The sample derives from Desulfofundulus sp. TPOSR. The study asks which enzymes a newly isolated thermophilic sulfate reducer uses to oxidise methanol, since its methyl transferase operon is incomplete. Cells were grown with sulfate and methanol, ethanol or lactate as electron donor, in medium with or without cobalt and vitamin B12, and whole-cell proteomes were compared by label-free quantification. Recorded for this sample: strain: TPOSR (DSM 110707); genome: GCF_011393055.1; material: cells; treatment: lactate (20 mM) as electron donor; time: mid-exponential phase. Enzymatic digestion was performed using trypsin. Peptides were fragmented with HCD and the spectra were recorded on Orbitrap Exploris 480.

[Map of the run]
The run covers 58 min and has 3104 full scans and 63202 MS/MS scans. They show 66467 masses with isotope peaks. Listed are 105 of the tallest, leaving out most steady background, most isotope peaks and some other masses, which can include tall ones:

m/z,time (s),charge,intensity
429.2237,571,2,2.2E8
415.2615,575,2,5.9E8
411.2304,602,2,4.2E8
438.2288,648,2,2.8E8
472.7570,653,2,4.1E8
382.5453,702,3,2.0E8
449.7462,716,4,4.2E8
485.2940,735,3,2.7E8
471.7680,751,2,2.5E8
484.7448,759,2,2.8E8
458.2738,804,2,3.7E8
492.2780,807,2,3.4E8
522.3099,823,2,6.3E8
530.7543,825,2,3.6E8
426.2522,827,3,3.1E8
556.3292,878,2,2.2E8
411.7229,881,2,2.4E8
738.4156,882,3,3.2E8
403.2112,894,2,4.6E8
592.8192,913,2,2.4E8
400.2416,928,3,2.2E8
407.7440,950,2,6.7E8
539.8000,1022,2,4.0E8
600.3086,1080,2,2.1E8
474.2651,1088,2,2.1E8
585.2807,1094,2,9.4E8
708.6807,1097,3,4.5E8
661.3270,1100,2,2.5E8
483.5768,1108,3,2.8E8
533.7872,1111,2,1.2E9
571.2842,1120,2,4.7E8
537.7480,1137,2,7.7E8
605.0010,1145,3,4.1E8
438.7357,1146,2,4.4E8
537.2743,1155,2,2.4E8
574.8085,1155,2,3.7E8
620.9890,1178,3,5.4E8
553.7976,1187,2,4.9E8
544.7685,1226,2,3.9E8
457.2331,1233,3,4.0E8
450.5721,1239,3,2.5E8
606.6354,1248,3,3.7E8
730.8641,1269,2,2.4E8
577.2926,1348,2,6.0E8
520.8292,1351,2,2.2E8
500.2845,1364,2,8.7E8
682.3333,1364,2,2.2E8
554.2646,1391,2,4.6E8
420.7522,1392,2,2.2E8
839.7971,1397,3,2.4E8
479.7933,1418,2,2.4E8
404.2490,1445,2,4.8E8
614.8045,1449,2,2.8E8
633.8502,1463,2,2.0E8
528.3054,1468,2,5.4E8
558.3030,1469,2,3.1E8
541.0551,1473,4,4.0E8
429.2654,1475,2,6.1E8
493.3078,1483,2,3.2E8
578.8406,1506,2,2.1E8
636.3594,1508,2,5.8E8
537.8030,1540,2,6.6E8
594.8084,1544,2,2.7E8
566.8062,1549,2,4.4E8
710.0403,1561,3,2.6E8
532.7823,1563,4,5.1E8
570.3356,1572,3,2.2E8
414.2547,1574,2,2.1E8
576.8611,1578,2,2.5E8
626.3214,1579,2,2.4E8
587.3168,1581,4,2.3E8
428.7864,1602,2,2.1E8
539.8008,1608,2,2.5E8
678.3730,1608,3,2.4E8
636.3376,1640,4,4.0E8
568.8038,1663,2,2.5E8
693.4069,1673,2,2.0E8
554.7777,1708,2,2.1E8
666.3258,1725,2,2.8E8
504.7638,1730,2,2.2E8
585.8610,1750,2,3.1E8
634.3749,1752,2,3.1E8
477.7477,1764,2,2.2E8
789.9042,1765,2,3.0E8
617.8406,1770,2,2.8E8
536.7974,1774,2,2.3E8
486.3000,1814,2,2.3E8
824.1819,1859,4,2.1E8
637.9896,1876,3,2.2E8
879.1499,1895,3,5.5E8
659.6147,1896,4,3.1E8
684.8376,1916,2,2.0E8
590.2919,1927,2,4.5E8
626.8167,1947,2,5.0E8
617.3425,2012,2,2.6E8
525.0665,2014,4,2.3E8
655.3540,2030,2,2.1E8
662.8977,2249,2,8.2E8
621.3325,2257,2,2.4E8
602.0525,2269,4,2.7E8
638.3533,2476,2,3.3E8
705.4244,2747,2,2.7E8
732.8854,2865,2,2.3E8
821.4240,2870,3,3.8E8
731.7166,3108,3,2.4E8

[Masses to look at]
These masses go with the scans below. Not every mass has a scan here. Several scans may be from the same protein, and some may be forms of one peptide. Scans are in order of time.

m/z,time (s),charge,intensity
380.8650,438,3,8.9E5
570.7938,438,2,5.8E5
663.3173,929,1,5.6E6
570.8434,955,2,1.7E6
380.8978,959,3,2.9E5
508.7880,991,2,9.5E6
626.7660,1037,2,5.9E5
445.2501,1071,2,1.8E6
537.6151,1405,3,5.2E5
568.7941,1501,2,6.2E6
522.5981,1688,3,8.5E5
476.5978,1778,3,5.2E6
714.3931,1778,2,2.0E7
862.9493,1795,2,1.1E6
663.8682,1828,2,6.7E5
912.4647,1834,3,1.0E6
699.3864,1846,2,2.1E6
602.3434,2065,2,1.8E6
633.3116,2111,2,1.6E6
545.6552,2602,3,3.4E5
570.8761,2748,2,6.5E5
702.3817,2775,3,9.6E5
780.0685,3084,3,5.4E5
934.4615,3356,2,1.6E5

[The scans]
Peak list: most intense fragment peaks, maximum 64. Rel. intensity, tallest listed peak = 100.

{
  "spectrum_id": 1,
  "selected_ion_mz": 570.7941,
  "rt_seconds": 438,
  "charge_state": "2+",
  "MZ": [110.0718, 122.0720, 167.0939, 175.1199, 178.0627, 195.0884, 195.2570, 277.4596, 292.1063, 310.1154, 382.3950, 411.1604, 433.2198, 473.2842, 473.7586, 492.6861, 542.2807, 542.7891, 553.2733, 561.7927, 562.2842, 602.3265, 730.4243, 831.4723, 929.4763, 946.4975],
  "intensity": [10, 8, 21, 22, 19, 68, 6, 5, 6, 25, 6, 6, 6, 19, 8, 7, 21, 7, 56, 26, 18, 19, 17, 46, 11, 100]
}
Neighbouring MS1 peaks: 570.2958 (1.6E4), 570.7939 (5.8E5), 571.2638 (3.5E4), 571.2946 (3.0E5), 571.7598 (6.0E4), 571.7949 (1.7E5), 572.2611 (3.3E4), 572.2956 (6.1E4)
Identified fragments:
y1: 175.12
y4: 473.28
y5: 602.33
y6: 730.42
y7: 831.47
y8: 946.50
y8++: 473.76
y9++: 542.28
b2: 195.09
b3: 310.12
b4: 411.16
y8-NH3: 929.48
b3-H2O: 292.11
a2: 167.09
precursor-H2O++: 561.79
precursor-NH3++: 562.28
Imm-H: 110.07
Peptide: GHDTKENLAR
Confidence in the match: 99%
Other candidates: none
Protein: Acetyl-coenzyme A carboxylase carboxyl transferase subunit alpha (accA, A0A1M6K6R8, Desulfofundulus thermosubterraneus)

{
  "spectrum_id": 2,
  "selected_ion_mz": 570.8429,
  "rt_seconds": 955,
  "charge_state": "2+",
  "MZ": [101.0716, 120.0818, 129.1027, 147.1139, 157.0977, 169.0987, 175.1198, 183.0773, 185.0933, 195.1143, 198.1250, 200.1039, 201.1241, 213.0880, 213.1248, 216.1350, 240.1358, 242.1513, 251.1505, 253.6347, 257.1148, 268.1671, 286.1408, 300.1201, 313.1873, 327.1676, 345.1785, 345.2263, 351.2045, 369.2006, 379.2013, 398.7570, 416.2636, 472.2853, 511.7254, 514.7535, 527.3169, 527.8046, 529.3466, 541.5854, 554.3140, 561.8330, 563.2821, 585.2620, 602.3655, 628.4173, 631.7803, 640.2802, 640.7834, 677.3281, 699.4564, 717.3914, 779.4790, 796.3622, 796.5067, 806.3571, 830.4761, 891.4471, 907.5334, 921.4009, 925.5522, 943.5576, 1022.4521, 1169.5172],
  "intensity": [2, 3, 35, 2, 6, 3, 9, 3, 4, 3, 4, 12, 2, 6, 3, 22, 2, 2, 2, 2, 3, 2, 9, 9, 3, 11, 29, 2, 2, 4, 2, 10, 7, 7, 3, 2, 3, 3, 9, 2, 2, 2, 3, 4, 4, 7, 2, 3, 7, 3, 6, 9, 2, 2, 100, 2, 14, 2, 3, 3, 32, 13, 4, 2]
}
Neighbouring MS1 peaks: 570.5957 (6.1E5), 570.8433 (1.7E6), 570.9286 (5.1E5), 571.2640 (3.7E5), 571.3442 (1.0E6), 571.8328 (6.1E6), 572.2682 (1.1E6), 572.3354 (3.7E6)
Identified fragments:
y1: 175.12
y3: 416.26
y4: 529.35
y5: 628.42
y6: 699.46
y7: 796.51
y7++: 398.76
y8: 925.55
b2: 216.14
b3: 345.18
y7-NH3: 779.48
y8-H2O: 907.53
b2-H2O: 198.13
b3-H2O: 327.17
precursor-H2O++: 561.83
PA internal: 169.10
LQ internal: 242.15
PAV internal: 268.17
Imm-Q: 101.07
Peptide: SKEPAVILQR
Confidence in the match: 99%
Other candidates: none
Protein: Antitoxin (SAMN02745219_03488, A0A1M6MNP8, Desulfofundulus thermosubterraneus)
Probably mixed in: AQILDKEGIR (2+, m/z 571.84): b2 200.10, b3 313.19, y3 345.23, y5 602.37, y6 717.39, y7 830.48, y8 943.56

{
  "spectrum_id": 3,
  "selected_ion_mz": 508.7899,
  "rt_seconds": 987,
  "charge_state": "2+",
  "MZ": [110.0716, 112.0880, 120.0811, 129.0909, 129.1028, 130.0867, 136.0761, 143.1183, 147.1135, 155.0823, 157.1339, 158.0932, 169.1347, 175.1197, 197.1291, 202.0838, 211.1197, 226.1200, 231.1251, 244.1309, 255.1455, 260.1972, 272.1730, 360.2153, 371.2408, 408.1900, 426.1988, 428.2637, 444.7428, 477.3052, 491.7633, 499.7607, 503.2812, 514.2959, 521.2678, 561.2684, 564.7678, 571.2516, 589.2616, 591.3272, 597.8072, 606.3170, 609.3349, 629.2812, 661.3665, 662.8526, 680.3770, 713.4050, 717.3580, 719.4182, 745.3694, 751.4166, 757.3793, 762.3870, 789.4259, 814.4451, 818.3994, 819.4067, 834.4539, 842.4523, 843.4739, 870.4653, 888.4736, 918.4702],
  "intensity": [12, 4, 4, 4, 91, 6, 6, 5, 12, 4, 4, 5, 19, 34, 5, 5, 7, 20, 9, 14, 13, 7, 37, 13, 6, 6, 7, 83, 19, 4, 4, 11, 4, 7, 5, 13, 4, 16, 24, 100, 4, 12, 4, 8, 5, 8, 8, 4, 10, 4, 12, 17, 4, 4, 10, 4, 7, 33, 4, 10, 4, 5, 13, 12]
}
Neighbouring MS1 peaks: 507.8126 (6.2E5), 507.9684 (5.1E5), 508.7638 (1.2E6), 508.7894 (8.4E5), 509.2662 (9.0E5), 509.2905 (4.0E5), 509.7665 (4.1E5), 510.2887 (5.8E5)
Identified fragments:
y1: 147.11
y2: 260.20
y4: 609.33
y5: 680.38
y6: 751.42
y7: 888.47
y7++: 444.74
b6: 757.38
b7: 870.47
y1-H2O: 129.10
y1-NH3: 130.09
y4-H2O: 591.33
Imm-H: 110.07
Imm-Y: 136.08
Peptide: KHAAWYLK
Confidence in the match: 90%
Other candidates: none
Protein: tRNA-dihydrouridine synthase (SAMN02745219_02725, A0A1M6JXB2, Desulfofundulus thermosubterraneus)

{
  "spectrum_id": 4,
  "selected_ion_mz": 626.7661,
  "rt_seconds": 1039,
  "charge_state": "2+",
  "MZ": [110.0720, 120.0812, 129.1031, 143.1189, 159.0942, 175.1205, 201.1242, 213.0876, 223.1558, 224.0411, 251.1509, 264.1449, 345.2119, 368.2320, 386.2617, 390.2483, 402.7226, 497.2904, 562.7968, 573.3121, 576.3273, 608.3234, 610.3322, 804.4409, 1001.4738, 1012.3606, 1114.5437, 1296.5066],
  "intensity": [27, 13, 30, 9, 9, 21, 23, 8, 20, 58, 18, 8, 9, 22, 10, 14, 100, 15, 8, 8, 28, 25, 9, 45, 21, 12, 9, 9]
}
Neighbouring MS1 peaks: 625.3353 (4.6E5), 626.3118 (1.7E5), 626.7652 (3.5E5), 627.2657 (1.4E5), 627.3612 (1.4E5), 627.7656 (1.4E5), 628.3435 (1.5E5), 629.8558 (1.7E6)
Identified fragments: no ion series assigned
Peptide: no confident match

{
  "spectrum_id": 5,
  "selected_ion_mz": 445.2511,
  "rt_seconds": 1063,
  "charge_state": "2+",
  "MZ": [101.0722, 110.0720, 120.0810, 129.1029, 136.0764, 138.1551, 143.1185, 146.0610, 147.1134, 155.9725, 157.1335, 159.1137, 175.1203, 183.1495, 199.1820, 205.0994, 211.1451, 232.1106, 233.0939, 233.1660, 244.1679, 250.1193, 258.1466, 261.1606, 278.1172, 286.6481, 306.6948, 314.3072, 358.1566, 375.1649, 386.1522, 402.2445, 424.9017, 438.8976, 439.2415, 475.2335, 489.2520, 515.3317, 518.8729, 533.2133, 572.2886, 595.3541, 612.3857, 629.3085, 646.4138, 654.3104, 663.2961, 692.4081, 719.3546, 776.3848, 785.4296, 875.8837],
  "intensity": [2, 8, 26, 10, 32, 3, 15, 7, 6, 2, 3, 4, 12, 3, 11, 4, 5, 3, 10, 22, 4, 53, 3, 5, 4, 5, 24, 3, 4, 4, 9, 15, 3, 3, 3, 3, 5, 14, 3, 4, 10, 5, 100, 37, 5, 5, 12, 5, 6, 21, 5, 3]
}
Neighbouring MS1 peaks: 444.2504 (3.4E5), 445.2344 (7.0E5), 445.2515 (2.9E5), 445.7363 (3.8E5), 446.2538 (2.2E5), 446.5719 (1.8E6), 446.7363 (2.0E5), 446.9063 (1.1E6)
Identified fragments:
y1: 175.12
y3: 402.24
y4: 515.33
y5: 612.39
y5++: 306.69
b2: 278.12
b3: 375.16
y5-NH3: 595.35
a2: 250.12
PL-CO internal: 183.15
PL internal: 211.15
Imm-Q: 101.07
Imm-Y: 136.08
Peptide: NYPLVQR
Confidence in the match: 35%
Other candidates: another sequence or form - 65%
Protein: N(4)-bis(aminopropyl)spermidine synthase (bpsA, A0A1M6B2Q3, Desulfofundulus thermosubterraneus), if the peptide is right

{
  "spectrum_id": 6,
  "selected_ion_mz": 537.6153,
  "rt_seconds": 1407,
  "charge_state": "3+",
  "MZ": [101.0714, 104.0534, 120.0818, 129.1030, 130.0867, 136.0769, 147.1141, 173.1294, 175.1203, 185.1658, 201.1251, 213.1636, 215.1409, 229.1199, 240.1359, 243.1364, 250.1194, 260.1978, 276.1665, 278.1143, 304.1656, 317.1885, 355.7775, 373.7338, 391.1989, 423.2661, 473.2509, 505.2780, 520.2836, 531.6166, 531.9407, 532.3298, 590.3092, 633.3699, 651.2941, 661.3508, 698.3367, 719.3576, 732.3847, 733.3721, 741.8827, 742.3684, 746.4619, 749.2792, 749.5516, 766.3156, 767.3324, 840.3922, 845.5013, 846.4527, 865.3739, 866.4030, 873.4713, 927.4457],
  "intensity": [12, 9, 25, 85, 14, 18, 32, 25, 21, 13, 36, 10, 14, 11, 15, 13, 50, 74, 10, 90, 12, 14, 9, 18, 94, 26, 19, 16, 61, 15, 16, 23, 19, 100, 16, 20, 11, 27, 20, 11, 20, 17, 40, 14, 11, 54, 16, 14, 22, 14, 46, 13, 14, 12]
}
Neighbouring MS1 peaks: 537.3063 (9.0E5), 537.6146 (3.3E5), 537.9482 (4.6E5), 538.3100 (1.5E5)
Identified fragments:
y1: 147.11
y4: 532.33
y5: 633.37
y5++: 317.19
y6: 746.46
y6++: 373.73
y7++: 423.27
y12++: 741.88
b2: 276.17
b3: 391.20
b5: 651.29
b6: 766.32
b7: 865.37
y1-H2O: 129.10
y1-NH3: 130.09
b6-NH3: 749.28
precursor-H2O+++: 531.62
precursor-NH3+++: 531.94
Imm-Q: 101.07
Imm-M: 104.05
Imm-F: 120.08
Peptide: KFDEMDVLTQTRK
Confidence in the match: 99%
Other candidates: none
Protein: Antitoxin (SAMN02745219_03488, A0A1M6MNP8, Desulfofundulus thermosubterraneus)

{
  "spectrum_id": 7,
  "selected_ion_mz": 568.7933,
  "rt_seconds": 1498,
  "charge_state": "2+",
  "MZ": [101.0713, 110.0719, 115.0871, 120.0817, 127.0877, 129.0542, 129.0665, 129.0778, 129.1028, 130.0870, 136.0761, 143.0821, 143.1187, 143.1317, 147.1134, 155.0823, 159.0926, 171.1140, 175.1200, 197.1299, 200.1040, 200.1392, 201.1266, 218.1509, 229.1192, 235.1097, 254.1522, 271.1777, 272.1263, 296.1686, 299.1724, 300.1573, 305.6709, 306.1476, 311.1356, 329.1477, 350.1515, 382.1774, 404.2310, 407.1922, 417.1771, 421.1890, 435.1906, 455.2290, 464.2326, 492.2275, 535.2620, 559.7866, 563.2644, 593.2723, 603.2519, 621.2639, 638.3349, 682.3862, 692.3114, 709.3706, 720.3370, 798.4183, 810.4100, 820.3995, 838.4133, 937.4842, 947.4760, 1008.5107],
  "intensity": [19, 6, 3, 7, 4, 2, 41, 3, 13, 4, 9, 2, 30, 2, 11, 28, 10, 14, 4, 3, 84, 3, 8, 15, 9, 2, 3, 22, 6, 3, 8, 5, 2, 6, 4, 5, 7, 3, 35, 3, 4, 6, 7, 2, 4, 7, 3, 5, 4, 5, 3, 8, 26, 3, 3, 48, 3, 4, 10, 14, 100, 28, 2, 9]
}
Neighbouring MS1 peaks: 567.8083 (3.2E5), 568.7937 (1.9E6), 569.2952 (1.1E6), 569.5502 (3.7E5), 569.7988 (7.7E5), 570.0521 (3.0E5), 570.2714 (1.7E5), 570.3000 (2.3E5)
Identified fragments:
y1: 175.12
y6: 709.37
y7: 838.41
y8: 937.48
y9: 1008.51
b2: 129.07
b3: 200.10
b4: 299.17
y5-NH3: 593.27
y7-H2O: 820.40
a2: 101.07
a4: 271.18
precursor-H2O++: 559.79
AA-CO internal: 115.09
AA internal: 143.08
AV-CO internal: 143.12
AV internal: 171.11
VE-CO internal: 201.13
VE internal: 229.12
AVE internal: 300.16
Imm-Y: 136.08
Peptide: GAAVEVYSQGR
Confidence in the match: 80%
Other candidates: another sequence or form - 20%
Protein: BREX system P-loop protein BrxC (SAMN02745219_00251, A0A1M6ARM4, Desulfofundulus thermosubterraneus), if the peptide is right

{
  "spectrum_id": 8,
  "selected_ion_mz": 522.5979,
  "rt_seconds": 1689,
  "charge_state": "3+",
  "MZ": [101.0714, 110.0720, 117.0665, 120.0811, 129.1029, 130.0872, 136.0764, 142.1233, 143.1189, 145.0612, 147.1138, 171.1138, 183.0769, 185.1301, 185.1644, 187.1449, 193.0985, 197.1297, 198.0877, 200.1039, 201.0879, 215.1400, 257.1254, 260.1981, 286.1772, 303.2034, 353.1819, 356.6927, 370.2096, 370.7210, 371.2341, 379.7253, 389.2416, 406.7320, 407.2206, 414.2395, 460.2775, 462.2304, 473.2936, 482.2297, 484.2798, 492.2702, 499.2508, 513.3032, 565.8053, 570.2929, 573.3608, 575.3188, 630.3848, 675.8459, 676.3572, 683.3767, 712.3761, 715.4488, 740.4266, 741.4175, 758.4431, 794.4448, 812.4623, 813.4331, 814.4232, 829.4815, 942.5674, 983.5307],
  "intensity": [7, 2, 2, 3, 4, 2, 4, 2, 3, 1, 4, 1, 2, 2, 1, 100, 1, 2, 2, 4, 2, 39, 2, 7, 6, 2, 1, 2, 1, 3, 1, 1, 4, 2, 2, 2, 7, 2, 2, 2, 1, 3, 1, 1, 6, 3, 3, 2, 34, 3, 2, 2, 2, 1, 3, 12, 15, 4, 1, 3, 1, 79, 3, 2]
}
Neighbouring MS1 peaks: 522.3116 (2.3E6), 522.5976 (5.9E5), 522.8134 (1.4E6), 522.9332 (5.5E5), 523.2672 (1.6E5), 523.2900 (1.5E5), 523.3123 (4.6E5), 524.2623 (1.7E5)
Identified fragments:
y4: 462.23
y5: 575.32
y6: 712.38
y6++: 356.69
y7: 813.43
y7++: 407.22
y9: 983.53
y9++: 492.27
y10++: 565.81
y12++: 675.85
b2: 145.06
b3-H2O: 198.09
a2: 117.07
Imm-H: 110.07
Imm-F: 120.08
Imm-Y: 136.08
Peptide: GSAGYFGLTHLEASR
Confidence in the match: 90%
Other candidates: none
Protein: N(4)-bis(aminopropyl)spermidine synthase (bpsA, A0A1M6B2Q3, Desulfofundulus thermosubterraneus)
Probably mixed in: TLAQGLAELK (2+, m/z 522.31): y1 147.11, b2 215.14, y2 260.20, b3 286.18, y3 389.24, b4 414.24, y4 460.28, y5 573.36, y6 630.38, y7 758.44, y8 829.48, y9 942.57

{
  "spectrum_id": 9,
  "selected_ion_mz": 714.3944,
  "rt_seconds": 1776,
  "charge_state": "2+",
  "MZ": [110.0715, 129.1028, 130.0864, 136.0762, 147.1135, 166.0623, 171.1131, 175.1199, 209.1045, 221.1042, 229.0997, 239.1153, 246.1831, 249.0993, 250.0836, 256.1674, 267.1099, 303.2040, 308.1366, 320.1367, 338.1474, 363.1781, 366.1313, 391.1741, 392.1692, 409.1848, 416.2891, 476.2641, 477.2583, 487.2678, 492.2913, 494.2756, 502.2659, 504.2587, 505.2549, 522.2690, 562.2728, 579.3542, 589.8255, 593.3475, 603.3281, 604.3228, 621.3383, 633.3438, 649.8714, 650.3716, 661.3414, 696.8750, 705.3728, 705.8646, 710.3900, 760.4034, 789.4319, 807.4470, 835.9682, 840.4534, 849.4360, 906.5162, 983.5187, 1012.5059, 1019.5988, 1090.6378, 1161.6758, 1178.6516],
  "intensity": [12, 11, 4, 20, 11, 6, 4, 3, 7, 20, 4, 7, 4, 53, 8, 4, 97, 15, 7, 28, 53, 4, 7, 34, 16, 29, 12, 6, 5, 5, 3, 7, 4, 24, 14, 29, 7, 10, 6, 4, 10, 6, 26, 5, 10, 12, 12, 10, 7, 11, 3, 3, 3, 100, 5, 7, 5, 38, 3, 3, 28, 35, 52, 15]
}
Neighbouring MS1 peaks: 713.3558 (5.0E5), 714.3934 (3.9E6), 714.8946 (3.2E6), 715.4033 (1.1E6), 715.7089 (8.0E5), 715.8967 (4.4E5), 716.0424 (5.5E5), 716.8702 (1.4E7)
Identified fragments:
y1: 147.11
y2: 246.18
y3: 303.20
y4: 416.29
y5: 579.35
y6: 710.39
y7: 807.45
y8: 906.52
y9: 1019.60
y10: 1090.64
y11: 1161.68
y12++: 649.87
b2: 267.11
b3: 338.15
b4: 409.18
b5: 522.27
b6: 621.34
b8: 849.44
b9: 1012.51
y1-H2O: 129.10
y1-NH3: 130.09
b2-H2O: 249.10
b3-H2O: 320.14
b4-H2O: 391.17
b5-H2O: 504.26
b6-H2O: 603.33
a2: 239.12
a5: 494.28
a6: 593.35
LG internal: 171.11
HA internal: 209.10
PM internal: 229.10
AAL internal: 256.17
PMYLG internal: 562.27
PMYLGV internal: 661.34
Imm-H: 110.07
Imm-Y: 136.08
y12++ iso1: 650.37
Peptide: EHAALVPMYLGVK
Confidence in the match: 99%
Other candidates: none
Protein: Aconitase (SAMN02745219_01632, A0A1M6G4Z4, Desulfofundulus thermosubterraneus)

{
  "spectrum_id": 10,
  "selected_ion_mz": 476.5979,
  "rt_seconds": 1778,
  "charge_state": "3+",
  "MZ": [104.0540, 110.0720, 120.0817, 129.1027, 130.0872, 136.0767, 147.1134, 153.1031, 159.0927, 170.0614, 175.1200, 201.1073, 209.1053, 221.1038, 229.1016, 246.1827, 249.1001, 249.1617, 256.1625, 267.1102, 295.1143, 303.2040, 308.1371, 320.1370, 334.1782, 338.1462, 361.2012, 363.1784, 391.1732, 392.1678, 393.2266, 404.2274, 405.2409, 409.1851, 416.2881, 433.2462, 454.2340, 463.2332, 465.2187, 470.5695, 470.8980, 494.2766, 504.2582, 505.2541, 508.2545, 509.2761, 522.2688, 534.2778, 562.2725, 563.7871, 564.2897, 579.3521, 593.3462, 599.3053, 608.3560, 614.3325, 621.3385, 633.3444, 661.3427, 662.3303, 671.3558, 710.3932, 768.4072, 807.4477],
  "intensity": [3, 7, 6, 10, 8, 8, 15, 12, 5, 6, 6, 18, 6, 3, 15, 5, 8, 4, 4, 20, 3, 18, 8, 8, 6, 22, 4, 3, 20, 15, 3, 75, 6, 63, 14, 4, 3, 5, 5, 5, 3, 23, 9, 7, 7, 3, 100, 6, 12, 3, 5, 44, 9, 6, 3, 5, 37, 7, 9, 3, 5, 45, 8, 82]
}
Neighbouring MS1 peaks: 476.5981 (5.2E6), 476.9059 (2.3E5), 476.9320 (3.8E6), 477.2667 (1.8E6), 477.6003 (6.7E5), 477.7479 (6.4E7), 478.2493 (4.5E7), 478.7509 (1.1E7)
The same neutral mass as scan 9, at another charge and at about the same time. Recurring here: scan 9's b6, y1, y2, y3, y4, y5, y6 and y7.
Identified fragments:
y1: 147.11
y2: 246.18
y3: 303.20
y4: 416.29
y5: 579.35
y6: 710.39
y7: 807.45
y7++: 404.23
b2: 267.11
b3: 338.15
b4: 409.19
b5: 522.27
b6: 621.34
y1-H2O: 129.10
y1-NH3: 130.09
b2-H2O: 249.10
b3-H2O: 320.14
b4-H2O: 391.17
b5-H2O: 504.26
a5: 494.28
a6: 593.35
PM-CO internal: 201.11
HA internal: 209.11
PM internal: 229.10
MY internal: 295.11
YLG internal: 334.18
PMY internal: 392.17
HAAL internal: 393.23
YLGV internal: 433.25
MYLG internal: 465.22
PMYL internal: 505.25
PMYLG internal: 562.27
PMYLGV internal: 661.34
Imm-M: 104.05
Imm-H: 110.07
Imm-Y: 136.08
Peptide: EHAALVPMYLGVK
Confidence in the match: 99%
Other candidates: none
Protein: Aconitase (SAMN02745219_01632, A0A1M6G4Z4, Desulfofundulus thermosubterraneus)

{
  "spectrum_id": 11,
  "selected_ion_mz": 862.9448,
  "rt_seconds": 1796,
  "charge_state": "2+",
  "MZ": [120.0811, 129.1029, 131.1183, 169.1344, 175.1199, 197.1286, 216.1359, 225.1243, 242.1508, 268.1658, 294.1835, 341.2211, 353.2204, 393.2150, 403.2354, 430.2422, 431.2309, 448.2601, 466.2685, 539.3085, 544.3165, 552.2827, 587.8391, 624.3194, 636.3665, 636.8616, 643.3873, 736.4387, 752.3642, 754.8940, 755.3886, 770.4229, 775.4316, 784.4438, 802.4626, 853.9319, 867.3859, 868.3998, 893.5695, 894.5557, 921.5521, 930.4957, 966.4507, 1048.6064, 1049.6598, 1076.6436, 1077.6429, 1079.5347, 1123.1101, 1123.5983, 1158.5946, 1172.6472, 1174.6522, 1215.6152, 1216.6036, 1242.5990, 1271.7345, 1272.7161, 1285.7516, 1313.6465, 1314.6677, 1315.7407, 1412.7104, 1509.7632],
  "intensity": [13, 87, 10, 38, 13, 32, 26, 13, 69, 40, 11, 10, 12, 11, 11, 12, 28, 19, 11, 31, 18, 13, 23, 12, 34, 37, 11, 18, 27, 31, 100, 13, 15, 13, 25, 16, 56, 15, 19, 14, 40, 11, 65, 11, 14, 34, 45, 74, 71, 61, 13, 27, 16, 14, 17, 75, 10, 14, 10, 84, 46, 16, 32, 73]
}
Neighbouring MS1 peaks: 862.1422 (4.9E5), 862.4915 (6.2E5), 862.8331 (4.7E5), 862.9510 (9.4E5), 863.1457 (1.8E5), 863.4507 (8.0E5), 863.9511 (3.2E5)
Identified fragments:
y1: 175.12
y4: 552.28
y6: 752.36
y7: 867.39
y8: 966.45
y9: 1079.53
y10: 1242.60
y11: 1313.65
y12: 1412.71
y13: 1509.76
y13++: 755.39
b2: 216.14
b5-NH3: 466.27
precursor-H2O++: 853.93
PVA internal: 268.17
PVAY internal: 431.23
PVAYL internal: 544.32
PVAYLV internal: 643.39
Imm-F: 120.08
Peptide: SKPVAYLVDAETFER
Confidence in the match: 90%
Other candidates: none
Protein: Antitoxin (SAMN02745219_03488, A0A1M6MNP8, Desulfofundulus thermosubterraneus)

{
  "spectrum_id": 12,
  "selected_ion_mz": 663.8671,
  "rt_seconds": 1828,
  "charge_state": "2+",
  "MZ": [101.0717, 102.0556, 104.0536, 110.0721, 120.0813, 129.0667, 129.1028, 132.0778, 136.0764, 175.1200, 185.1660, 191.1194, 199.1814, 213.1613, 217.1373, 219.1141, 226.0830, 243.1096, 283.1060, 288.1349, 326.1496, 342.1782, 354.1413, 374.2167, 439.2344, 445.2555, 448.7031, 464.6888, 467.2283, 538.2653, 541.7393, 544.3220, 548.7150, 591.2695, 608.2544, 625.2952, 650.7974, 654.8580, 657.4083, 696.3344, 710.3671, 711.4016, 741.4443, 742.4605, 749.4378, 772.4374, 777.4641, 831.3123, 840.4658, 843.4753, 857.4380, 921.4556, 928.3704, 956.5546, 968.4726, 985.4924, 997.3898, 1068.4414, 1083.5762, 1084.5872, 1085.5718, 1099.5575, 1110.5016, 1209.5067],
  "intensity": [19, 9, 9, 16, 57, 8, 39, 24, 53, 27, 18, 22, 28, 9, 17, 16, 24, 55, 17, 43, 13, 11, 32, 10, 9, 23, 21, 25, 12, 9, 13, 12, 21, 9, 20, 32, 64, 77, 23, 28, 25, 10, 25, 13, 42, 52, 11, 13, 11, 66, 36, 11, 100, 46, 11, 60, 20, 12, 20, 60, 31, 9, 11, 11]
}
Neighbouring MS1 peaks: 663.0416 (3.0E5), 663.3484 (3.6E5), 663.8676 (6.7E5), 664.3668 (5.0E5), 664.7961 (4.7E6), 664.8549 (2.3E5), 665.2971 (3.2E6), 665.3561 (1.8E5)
Identified fragments:
y1: 175.12
y4: 374.22
y5: 445.26
y6: 544.32
y7: 657.41
y8: 772.44
y9: 843.48
y10: 956.55
b2: 243.11
b2-NH3: 226.08
b3-NH3: 283.11
b4-NH3: 354.14
b5-NH3: 467.23
b6-NH3: 538.27
a1: 101.07
precursor-H2O++: 654.86
Peptide: QNGALADLVAAGAR
Confidence in the match: 90%
Other candidates: none
Protein: Aconitase (SAMN02745219_01632, A0A1M6G4Z4, Desulfofundulus thermosubterraneus)

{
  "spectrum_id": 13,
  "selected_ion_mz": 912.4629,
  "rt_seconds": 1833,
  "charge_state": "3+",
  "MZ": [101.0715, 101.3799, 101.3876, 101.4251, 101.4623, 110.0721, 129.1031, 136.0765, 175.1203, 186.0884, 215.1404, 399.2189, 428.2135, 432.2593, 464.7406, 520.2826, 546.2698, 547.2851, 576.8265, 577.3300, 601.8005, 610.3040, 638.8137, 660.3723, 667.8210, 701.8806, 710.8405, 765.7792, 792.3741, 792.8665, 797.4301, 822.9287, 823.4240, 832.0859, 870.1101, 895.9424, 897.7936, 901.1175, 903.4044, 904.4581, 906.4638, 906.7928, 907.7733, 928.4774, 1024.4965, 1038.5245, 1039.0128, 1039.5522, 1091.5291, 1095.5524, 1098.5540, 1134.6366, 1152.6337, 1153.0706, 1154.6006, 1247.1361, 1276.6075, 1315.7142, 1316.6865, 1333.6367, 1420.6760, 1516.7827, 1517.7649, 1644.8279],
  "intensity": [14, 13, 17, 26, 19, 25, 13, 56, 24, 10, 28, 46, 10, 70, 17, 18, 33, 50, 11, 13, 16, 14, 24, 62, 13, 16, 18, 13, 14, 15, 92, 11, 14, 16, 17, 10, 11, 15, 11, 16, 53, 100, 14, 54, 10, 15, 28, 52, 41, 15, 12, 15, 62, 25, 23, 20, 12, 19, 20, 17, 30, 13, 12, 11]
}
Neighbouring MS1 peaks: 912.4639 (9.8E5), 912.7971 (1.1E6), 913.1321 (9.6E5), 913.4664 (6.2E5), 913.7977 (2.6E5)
Identified fragments:
y1: 175.12
y4: 432.26
y5: 547.29
y6: 660.37
y7: 797.43
y7++: 399.22
y8: 928.48
y8++: 464.74
y9: 1091.53
y9++: 546.27
y10++: 610.30
y11: 1276.61
y11++: 638.81
y12: 1333.64
y13: 1420.68
y13++: 710.84
y14++: 792.37
y20++: 1154.60
y22++: 1247.14
b4: 428.21
b9: 1039.55
b9++: 520.28
b10: 1152.63
b10++: 576.83
b11: 1315.71
b12++: 701.88
b14: 1516.78
b15: 1644.83
b15++: 822.93
b16++: 904.46
b18++: 1038.52
y10-NH3++: 601.80
b10-H2O: 1134.64
b16-NH3++: 895.94
a2: 215.14
precursor-H2O+++: 906.46
precursor-NH3+++: 906.79
GQ internal: 186.09
Imm-Q: 101.07
Imm-H: 110.07
Imm-Y: 136.08
b10++ iso1: 577.33
b15++ iso1: 823.42
Peptide: ELGQLNRVEIYSGGQYMHLDGVTR
Confidence in the match: 75%
Other candidates: another sequence or form - 25%

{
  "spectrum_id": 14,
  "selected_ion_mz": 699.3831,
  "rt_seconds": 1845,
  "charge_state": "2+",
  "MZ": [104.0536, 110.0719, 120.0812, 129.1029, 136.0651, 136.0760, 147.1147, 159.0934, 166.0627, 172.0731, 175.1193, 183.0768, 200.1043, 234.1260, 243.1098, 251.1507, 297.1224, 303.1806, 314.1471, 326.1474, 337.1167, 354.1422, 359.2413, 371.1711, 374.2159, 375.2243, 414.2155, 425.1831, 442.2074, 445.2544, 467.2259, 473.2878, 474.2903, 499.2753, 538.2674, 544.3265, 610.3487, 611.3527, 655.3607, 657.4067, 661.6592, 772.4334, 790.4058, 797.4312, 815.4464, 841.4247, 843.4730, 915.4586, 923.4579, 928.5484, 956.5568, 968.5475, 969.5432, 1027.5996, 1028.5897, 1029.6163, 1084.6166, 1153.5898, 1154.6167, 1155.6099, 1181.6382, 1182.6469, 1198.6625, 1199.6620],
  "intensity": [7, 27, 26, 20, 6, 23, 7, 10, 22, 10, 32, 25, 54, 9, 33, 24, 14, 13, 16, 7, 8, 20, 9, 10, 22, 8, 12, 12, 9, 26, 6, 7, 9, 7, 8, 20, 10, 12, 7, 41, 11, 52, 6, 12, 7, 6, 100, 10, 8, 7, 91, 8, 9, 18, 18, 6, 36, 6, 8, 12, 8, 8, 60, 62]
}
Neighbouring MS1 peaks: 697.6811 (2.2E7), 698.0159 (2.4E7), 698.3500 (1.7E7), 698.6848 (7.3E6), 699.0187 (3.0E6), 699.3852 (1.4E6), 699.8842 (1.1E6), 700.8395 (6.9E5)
Relative to scan 12, the neutral mass is about 71.03 Da heavier. Recurring here: scan 12's y1, y4, y5, y6, y7, y8, y9 and y10. Moved by the same mass: that scan's b2 to 314.15 (b3 here).
Identified fragments:
y1: 175.12
y3: 303.18
y4: 374.22
y5: 445.25
y6: 544.33
y7: 657.41
y8: 772.43
y9: 843.47
y10: 956.56
y11: 1027.60
y12: 1084.62
y13: 1198.66
b2: 200.10
b3: 314.15
b4: 371.17
b5: 442.21
y13-NH3: 1181.64
b2-NH3: 183.08
b3-NH3: 297.12
b4-NH3: 354.14
b5-NH3: 425.18
b6-NH3: 538.27
NG internal: 172.07
QN internal: 243.11
y13-NH3 iso1: 1182.65
y13 iso1: 1199.66
Peptide: AQNGALADLVAAGAR
Confidence in the match: 99%
Other candidates: none
Protein: Aconitase (SAMN02745219_01632, A0A1M6G4Z4, Desulfofundulus thermosubterraneus)

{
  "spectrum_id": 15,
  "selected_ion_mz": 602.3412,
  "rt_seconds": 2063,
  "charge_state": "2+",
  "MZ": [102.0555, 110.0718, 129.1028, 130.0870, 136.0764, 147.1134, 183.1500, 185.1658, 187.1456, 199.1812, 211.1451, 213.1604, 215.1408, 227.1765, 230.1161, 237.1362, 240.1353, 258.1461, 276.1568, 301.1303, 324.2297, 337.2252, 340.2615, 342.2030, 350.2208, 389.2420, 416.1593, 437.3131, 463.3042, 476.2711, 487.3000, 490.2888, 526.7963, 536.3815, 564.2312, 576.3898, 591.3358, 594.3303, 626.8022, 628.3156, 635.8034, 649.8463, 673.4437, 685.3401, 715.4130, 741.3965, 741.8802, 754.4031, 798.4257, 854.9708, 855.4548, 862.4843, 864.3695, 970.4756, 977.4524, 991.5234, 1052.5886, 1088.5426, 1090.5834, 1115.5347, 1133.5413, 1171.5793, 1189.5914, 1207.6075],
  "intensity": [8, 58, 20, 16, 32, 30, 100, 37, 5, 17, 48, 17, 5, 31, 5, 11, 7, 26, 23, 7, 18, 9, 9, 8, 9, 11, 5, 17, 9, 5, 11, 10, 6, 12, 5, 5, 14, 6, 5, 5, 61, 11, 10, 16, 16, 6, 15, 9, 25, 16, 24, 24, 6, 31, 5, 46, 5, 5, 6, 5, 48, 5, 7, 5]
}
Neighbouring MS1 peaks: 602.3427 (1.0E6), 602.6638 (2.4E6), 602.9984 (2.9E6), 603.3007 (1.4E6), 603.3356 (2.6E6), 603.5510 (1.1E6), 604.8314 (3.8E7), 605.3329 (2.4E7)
Identified fragments:
y4: 487.30
y6: 715.41
y7: 862.48
y8: 991.52
y9: 1090.58
b2: 213.16
b3: 342.20
a2: 185.17
Imm-E: 102.06
Peptide: LVEFIDLQAR
Confidence in the match: 99%
Other candidates: none
Protein: N(4)-bis(aminopropyl)spermidine synthase (bpsA, A0A1M6B2Q3, Desulfofundulus thermosubterraneus)

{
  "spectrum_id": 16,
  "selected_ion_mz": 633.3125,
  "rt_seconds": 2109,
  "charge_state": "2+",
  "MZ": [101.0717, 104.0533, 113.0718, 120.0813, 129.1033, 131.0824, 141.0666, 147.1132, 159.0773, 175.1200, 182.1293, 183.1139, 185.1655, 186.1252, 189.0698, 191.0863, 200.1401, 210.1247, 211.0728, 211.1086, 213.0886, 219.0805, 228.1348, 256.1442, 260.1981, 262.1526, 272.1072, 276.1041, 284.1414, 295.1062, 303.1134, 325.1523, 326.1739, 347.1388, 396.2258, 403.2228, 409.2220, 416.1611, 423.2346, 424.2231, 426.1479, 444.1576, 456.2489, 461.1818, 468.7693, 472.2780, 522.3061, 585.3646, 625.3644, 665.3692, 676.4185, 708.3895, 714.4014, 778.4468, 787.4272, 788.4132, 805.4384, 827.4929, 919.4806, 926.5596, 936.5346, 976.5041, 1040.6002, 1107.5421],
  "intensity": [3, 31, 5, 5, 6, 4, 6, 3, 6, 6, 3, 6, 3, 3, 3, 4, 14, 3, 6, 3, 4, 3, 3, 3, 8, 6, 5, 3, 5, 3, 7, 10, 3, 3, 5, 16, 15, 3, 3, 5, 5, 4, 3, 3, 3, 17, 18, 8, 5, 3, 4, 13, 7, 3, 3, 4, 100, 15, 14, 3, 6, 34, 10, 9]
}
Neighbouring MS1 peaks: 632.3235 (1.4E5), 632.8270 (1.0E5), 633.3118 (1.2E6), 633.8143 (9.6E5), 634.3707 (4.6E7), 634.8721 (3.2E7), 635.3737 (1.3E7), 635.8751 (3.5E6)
Identified fragments:
y1: 175.12
y2: 262.15
y3: 409.22
y4: 522.31
y5: 708.39
y6: 805.44
y6++: 403.22
y7: 919.48
y8: 976.50
y9: 1107.54
b2: 159.08
b4: 347.14
b5: 461.18
y6-H2O: 787.43
y6-NH3: 788.41
b2-H2O: 141.07
b3-H2O: 272.11
b5-NH3: 444.16
a2: 131.08
MG internal: 189.07
SM-CO internal: 191.09
SM internal: 219.08
PW-CO internal: 256.14
SMG internal: 276.10
PW internal: 284.14
MGN internal: 303.11
Imm-M: 104.05
Imm-F: 120.08
Peptide: ASMGNPWIFSR
Confidence in the match: 99%
Other candidates: none
Protein: tRNA-dihydrouridine synthase (SAMN02745219_02725, A0A1M6JXB2, Desulfofundulus thermosubterraneus)

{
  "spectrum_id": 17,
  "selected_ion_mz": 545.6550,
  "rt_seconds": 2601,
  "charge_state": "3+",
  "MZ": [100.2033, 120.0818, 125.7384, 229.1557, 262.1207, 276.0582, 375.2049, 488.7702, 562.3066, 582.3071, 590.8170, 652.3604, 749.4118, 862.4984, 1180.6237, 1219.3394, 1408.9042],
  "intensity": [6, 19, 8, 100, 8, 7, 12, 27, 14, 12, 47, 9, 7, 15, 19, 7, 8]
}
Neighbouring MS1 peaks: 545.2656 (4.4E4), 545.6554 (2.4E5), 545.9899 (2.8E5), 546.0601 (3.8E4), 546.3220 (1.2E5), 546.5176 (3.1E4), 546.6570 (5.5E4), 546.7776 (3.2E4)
Identified fragments:
y2: 229.16
b6: 749.41
b6++: 375.20
b7: 862.50
b8++: 488.77
b9++: 562.31
b10: 1180.62
b10++: 590.82
b10-NH3++: 582.31
NF internal: 262.12
Imm-F: 120.08
Peptide: IHRDNLINFGILPI
Confidence in the match: 70%
Other candidates: IHRDNLINFGILPL - 15%
Protein: Aconitase (SAMN02745219_01632, A0A1M6G4Z4, Desulfofundulus thermosubterraneus)

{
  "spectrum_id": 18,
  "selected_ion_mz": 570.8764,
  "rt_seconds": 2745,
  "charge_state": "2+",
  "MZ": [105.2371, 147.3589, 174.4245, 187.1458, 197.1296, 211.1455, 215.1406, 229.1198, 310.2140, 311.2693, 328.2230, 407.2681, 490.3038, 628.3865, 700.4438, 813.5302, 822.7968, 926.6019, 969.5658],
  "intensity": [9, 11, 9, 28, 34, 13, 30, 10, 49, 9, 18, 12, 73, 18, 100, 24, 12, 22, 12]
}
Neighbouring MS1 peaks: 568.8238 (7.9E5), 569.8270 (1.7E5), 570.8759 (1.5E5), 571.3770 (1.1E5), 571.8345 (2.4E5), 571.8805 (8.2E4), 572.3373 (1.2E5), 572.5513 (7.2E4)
Identified fragments: no ion series assigned
Peptide: unknown

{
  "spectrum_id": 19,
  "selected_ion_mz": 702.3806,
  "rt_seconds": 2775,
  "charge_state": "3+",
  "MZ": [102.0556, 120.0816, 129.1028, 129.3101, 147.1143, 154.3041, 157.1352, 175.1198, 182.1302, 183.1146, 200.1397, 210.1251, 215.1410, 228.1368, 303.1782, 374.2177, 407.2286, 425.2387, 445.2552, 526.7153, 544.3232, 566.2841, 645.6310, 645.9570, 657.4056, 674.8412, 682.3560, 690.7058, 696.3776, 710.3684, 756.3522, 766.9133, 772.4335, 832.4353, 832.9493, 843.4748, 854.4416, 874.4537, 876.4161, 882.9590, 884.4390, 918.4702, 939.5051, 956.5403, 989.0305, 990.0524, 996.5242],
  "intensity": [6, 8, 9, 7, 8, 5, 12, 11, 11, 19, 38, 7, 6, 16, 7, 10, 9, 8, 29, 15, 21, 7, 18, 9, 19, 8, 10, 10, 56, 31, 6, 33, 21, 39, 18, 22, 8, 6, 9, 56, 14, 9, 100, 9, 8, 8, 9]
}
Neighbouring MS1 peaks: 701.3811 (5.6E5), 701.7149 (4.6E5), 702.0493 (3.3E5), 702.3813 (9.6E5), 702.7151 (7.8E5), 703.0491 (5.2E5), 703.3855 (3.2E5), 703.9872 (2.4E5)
Identified fragments:
y1: 175.12
y3: 303.18
y4: 374.22
y5: 445.26
y6: 544.32
y7: 657.41
y8: 772.43
y9: 843.47
b2: 228.14
b2-H2O: 210.13
a2: 200.14
Peptide: QVYAMLAQNGALADLVAAGAR at M+2
Confidence in the match: 95%
Other candidates: none
Protein: Aconitase (SAMN02745219_01632, A0A1M6G4Z4, Desulfofundulus thermosubterraneus)

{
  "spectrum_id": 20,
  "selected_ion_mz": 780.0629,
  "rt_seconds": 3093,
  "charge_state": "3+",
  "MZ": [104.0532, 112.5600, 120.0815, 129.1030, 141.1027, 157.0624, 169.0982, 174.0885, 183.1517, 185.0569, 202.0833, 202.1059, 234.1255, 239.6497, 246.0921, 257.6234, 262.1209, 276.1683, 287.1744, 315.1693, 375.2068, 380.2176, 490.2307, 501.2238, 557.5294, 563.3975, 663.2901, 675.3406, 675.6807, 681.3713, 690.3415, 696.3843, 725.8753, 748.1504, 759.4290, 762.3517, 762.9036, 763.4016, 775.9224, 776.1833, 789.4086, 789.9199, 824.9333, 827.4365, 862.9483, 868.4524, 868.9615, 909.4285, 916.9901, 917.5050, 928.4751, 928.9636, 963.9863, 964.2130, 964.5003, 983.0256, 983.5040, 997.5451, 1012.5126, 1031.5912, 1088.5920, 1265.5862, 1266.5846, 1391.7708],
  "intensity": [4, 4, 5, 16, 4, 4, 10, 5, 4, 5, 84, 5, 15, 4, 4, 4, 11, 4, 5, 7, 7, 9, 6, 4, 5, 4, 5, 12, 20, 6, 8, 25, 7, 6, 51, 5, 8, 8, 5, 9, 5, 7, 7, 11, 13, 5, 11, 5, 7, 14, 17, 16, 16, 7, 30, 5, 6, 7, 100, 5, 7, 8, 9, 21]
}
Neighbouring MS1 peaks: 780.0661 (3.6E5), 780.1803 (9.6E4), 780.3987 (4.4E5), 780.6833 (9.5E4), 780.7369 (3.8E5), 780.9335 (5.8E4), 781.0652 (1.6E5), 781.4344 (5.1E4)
Identified fragments:
y6: 759.43
y6++: 380.22
y12++: 681.37
y13++: 762.90
y14++: 827.44
y15++: 862.95
y16++: 928.48
y17++: 963.99
y18++: 1012.51
y18+++: 675.34
b2: 202.08
b3: 315.17
b2-NH3: 185.06
a2: 174.09
a3: 287.17
PA-CO internal: 141.10
PA internal: 169.10
Imm-M: 104.05
Imm-F: 120.08
y18+++ iso1: 675.68
y13++ iso1: 763.40
Peptide: SNIPAMAEYVFAAVDPSFPRR
Confidence in the match: 90%
Other candidates: none
Protein: Aconitase (SAMN02745219_01632, A0A1M6G4Z4, Desulfofundulus thermosubterraneus)

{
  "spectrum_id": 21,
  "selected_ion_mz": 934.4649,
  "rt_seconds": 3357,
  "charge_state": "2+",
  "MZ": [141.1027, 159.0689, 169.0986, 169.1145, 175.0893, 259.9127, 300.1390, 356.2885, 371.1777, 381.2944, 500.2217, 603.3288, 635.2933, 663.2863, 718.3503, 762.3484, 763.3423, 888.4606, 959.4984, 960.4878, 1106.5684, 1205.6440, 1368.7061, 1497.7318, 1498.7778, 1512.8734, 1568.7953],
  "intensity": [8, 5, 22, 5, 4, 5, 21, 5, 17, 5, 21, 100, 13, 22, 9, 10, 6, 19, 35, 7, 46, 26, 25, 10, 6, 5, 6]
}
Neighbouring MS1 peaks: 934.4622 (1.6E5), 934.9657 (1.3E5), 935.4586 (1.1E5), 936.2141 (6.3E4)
Identified fragments:
y5: 603.33
y6: 718.35
y8: 888.46
y9: 959.50
y10: 1106.57
y11: 1205.64
y12: 1368.71
y13: 1497.73
y14: 1568.80
b2: 169.10
b3: 300.14
b4: 371.18
b5: 500.22
b6: 663.29
b7: 762.35
a2: 141.10
a6: 635.29
Peptide: PAMAEYVFAAVDPSFPR
Confidence in the match: 99%
Other candidates: none
Protein: Aconitase (SAMN02745219_01632, A0A1M6G4Z4, Desulfofundulus thermosubterraneus)

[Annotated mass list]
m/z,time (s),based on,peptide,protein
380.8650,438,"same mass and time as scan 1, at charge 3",GHDTKENLAR,accA
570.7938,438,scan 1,GHDTKENLAR,accA
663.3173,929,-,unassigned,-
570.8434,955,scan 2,SKEPAVILQR,Antitoxin (A0A1M6MNP8)
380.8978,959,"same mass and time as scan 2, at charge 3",SKEPAVILQR,Antitoxin (A0A1M6MNP8)
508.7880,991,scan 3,KHAAWYLK,tRNA-dihydrouridine synthase (A0A1M6JXB2)
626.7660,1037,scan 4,unassigned,-
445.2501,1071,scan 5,NYPLVQR (only a guess),"bpsA, if the peptide is right"
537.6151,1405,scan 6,KFDEMDVLTQTRK,Antitoxin (A0A1M6MNP8)
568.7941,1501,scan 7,GAAVEVYSQGR (uncertain),"BREX system P-loop protein BrxC (A0A1M6ARM4), if the peptide is right"
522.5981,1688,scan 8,GSAGYFGLTHLEASR,bpsA
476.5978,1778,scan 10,EHAALVPMYLGVK,Aconitase (A0A1M6G4Z4)
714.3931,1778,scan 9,EHAALVPMYLGVK,Aconitase (A0A1M6G4Z4)
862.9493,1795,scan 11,SKPVAYLVDAETFER,Antitoxin (A0A1M6MNP8)
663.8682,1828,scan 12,QNGALADLVAAGAR,Aconitase (A0A1M6G4Z4)
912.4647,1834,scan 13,ELGQLNRVEIYSGGQYMHLDGVTR (uncertain),-
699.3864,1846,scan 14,AQNGALADLVAAGAR,Aconitase (A0A1M6G4Z4)
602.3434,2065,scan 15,LVEFIDLQAR,bpsA
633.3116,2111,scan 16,ASMGNPWIFSR,tRNA-dihydrouridine synthase (A0A1M6JXB2)
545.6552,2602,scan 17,IHRDNLINFGILPI (I or L uncertain),Aconitase (A0A1M6G4Z4)
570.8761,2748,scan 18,unassigned,-
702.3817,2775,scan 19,QVYAMLAQNGALADLVAAGAR at M+2,Aconitase (A0A1M6G4Z4)
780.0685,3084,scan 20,SNIPAMAEYVFAAVDPSFPRR,Aconitase (A0A1M6G4Z4)
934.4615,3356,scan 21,PAMAEYVFAAVDPSFPR,Aconitase (A0A1M6G4Z4)

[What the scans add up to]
- Scans 2, 6 and 11: 3 peptides of Antitoxin (SAMN02745219_03488, A0A1M6MNP8, Desulfofundulus thermosubterraneus). These scans cover residues 23-47 and 50-62 of its 100 residues.
- Scans 3 and 16: 2 peptides of tRNA-dihydrouridine synthase (SAMN02745219_02725, A0A1M6JXB2, Desulfofundulus thermosubterraneus). These scans cover residues 230-240 and 285-292 of its 326 residues.
- Scans 8 and 15: 2 peptides of N(4)-bis(aminopropyl)spermidine synthase (bpsA, A0A1M6B2Q3, Desulfofundulus thermosubterraneus). These scans cover residues 172-181 and 236-250 of its 345 residues. Scan 5 may belong here too.
- Scans 9, 10, 12, 14, 17, 19, 20 and 21: 7 peptides of Aconitase (SAMN02745219_01632, A0A1M6G4Z4, Desulfofundulus thermosubterraneus). These scans cover residues 331-351, 494-514, 536-548 and 558-571 of its 640 residues.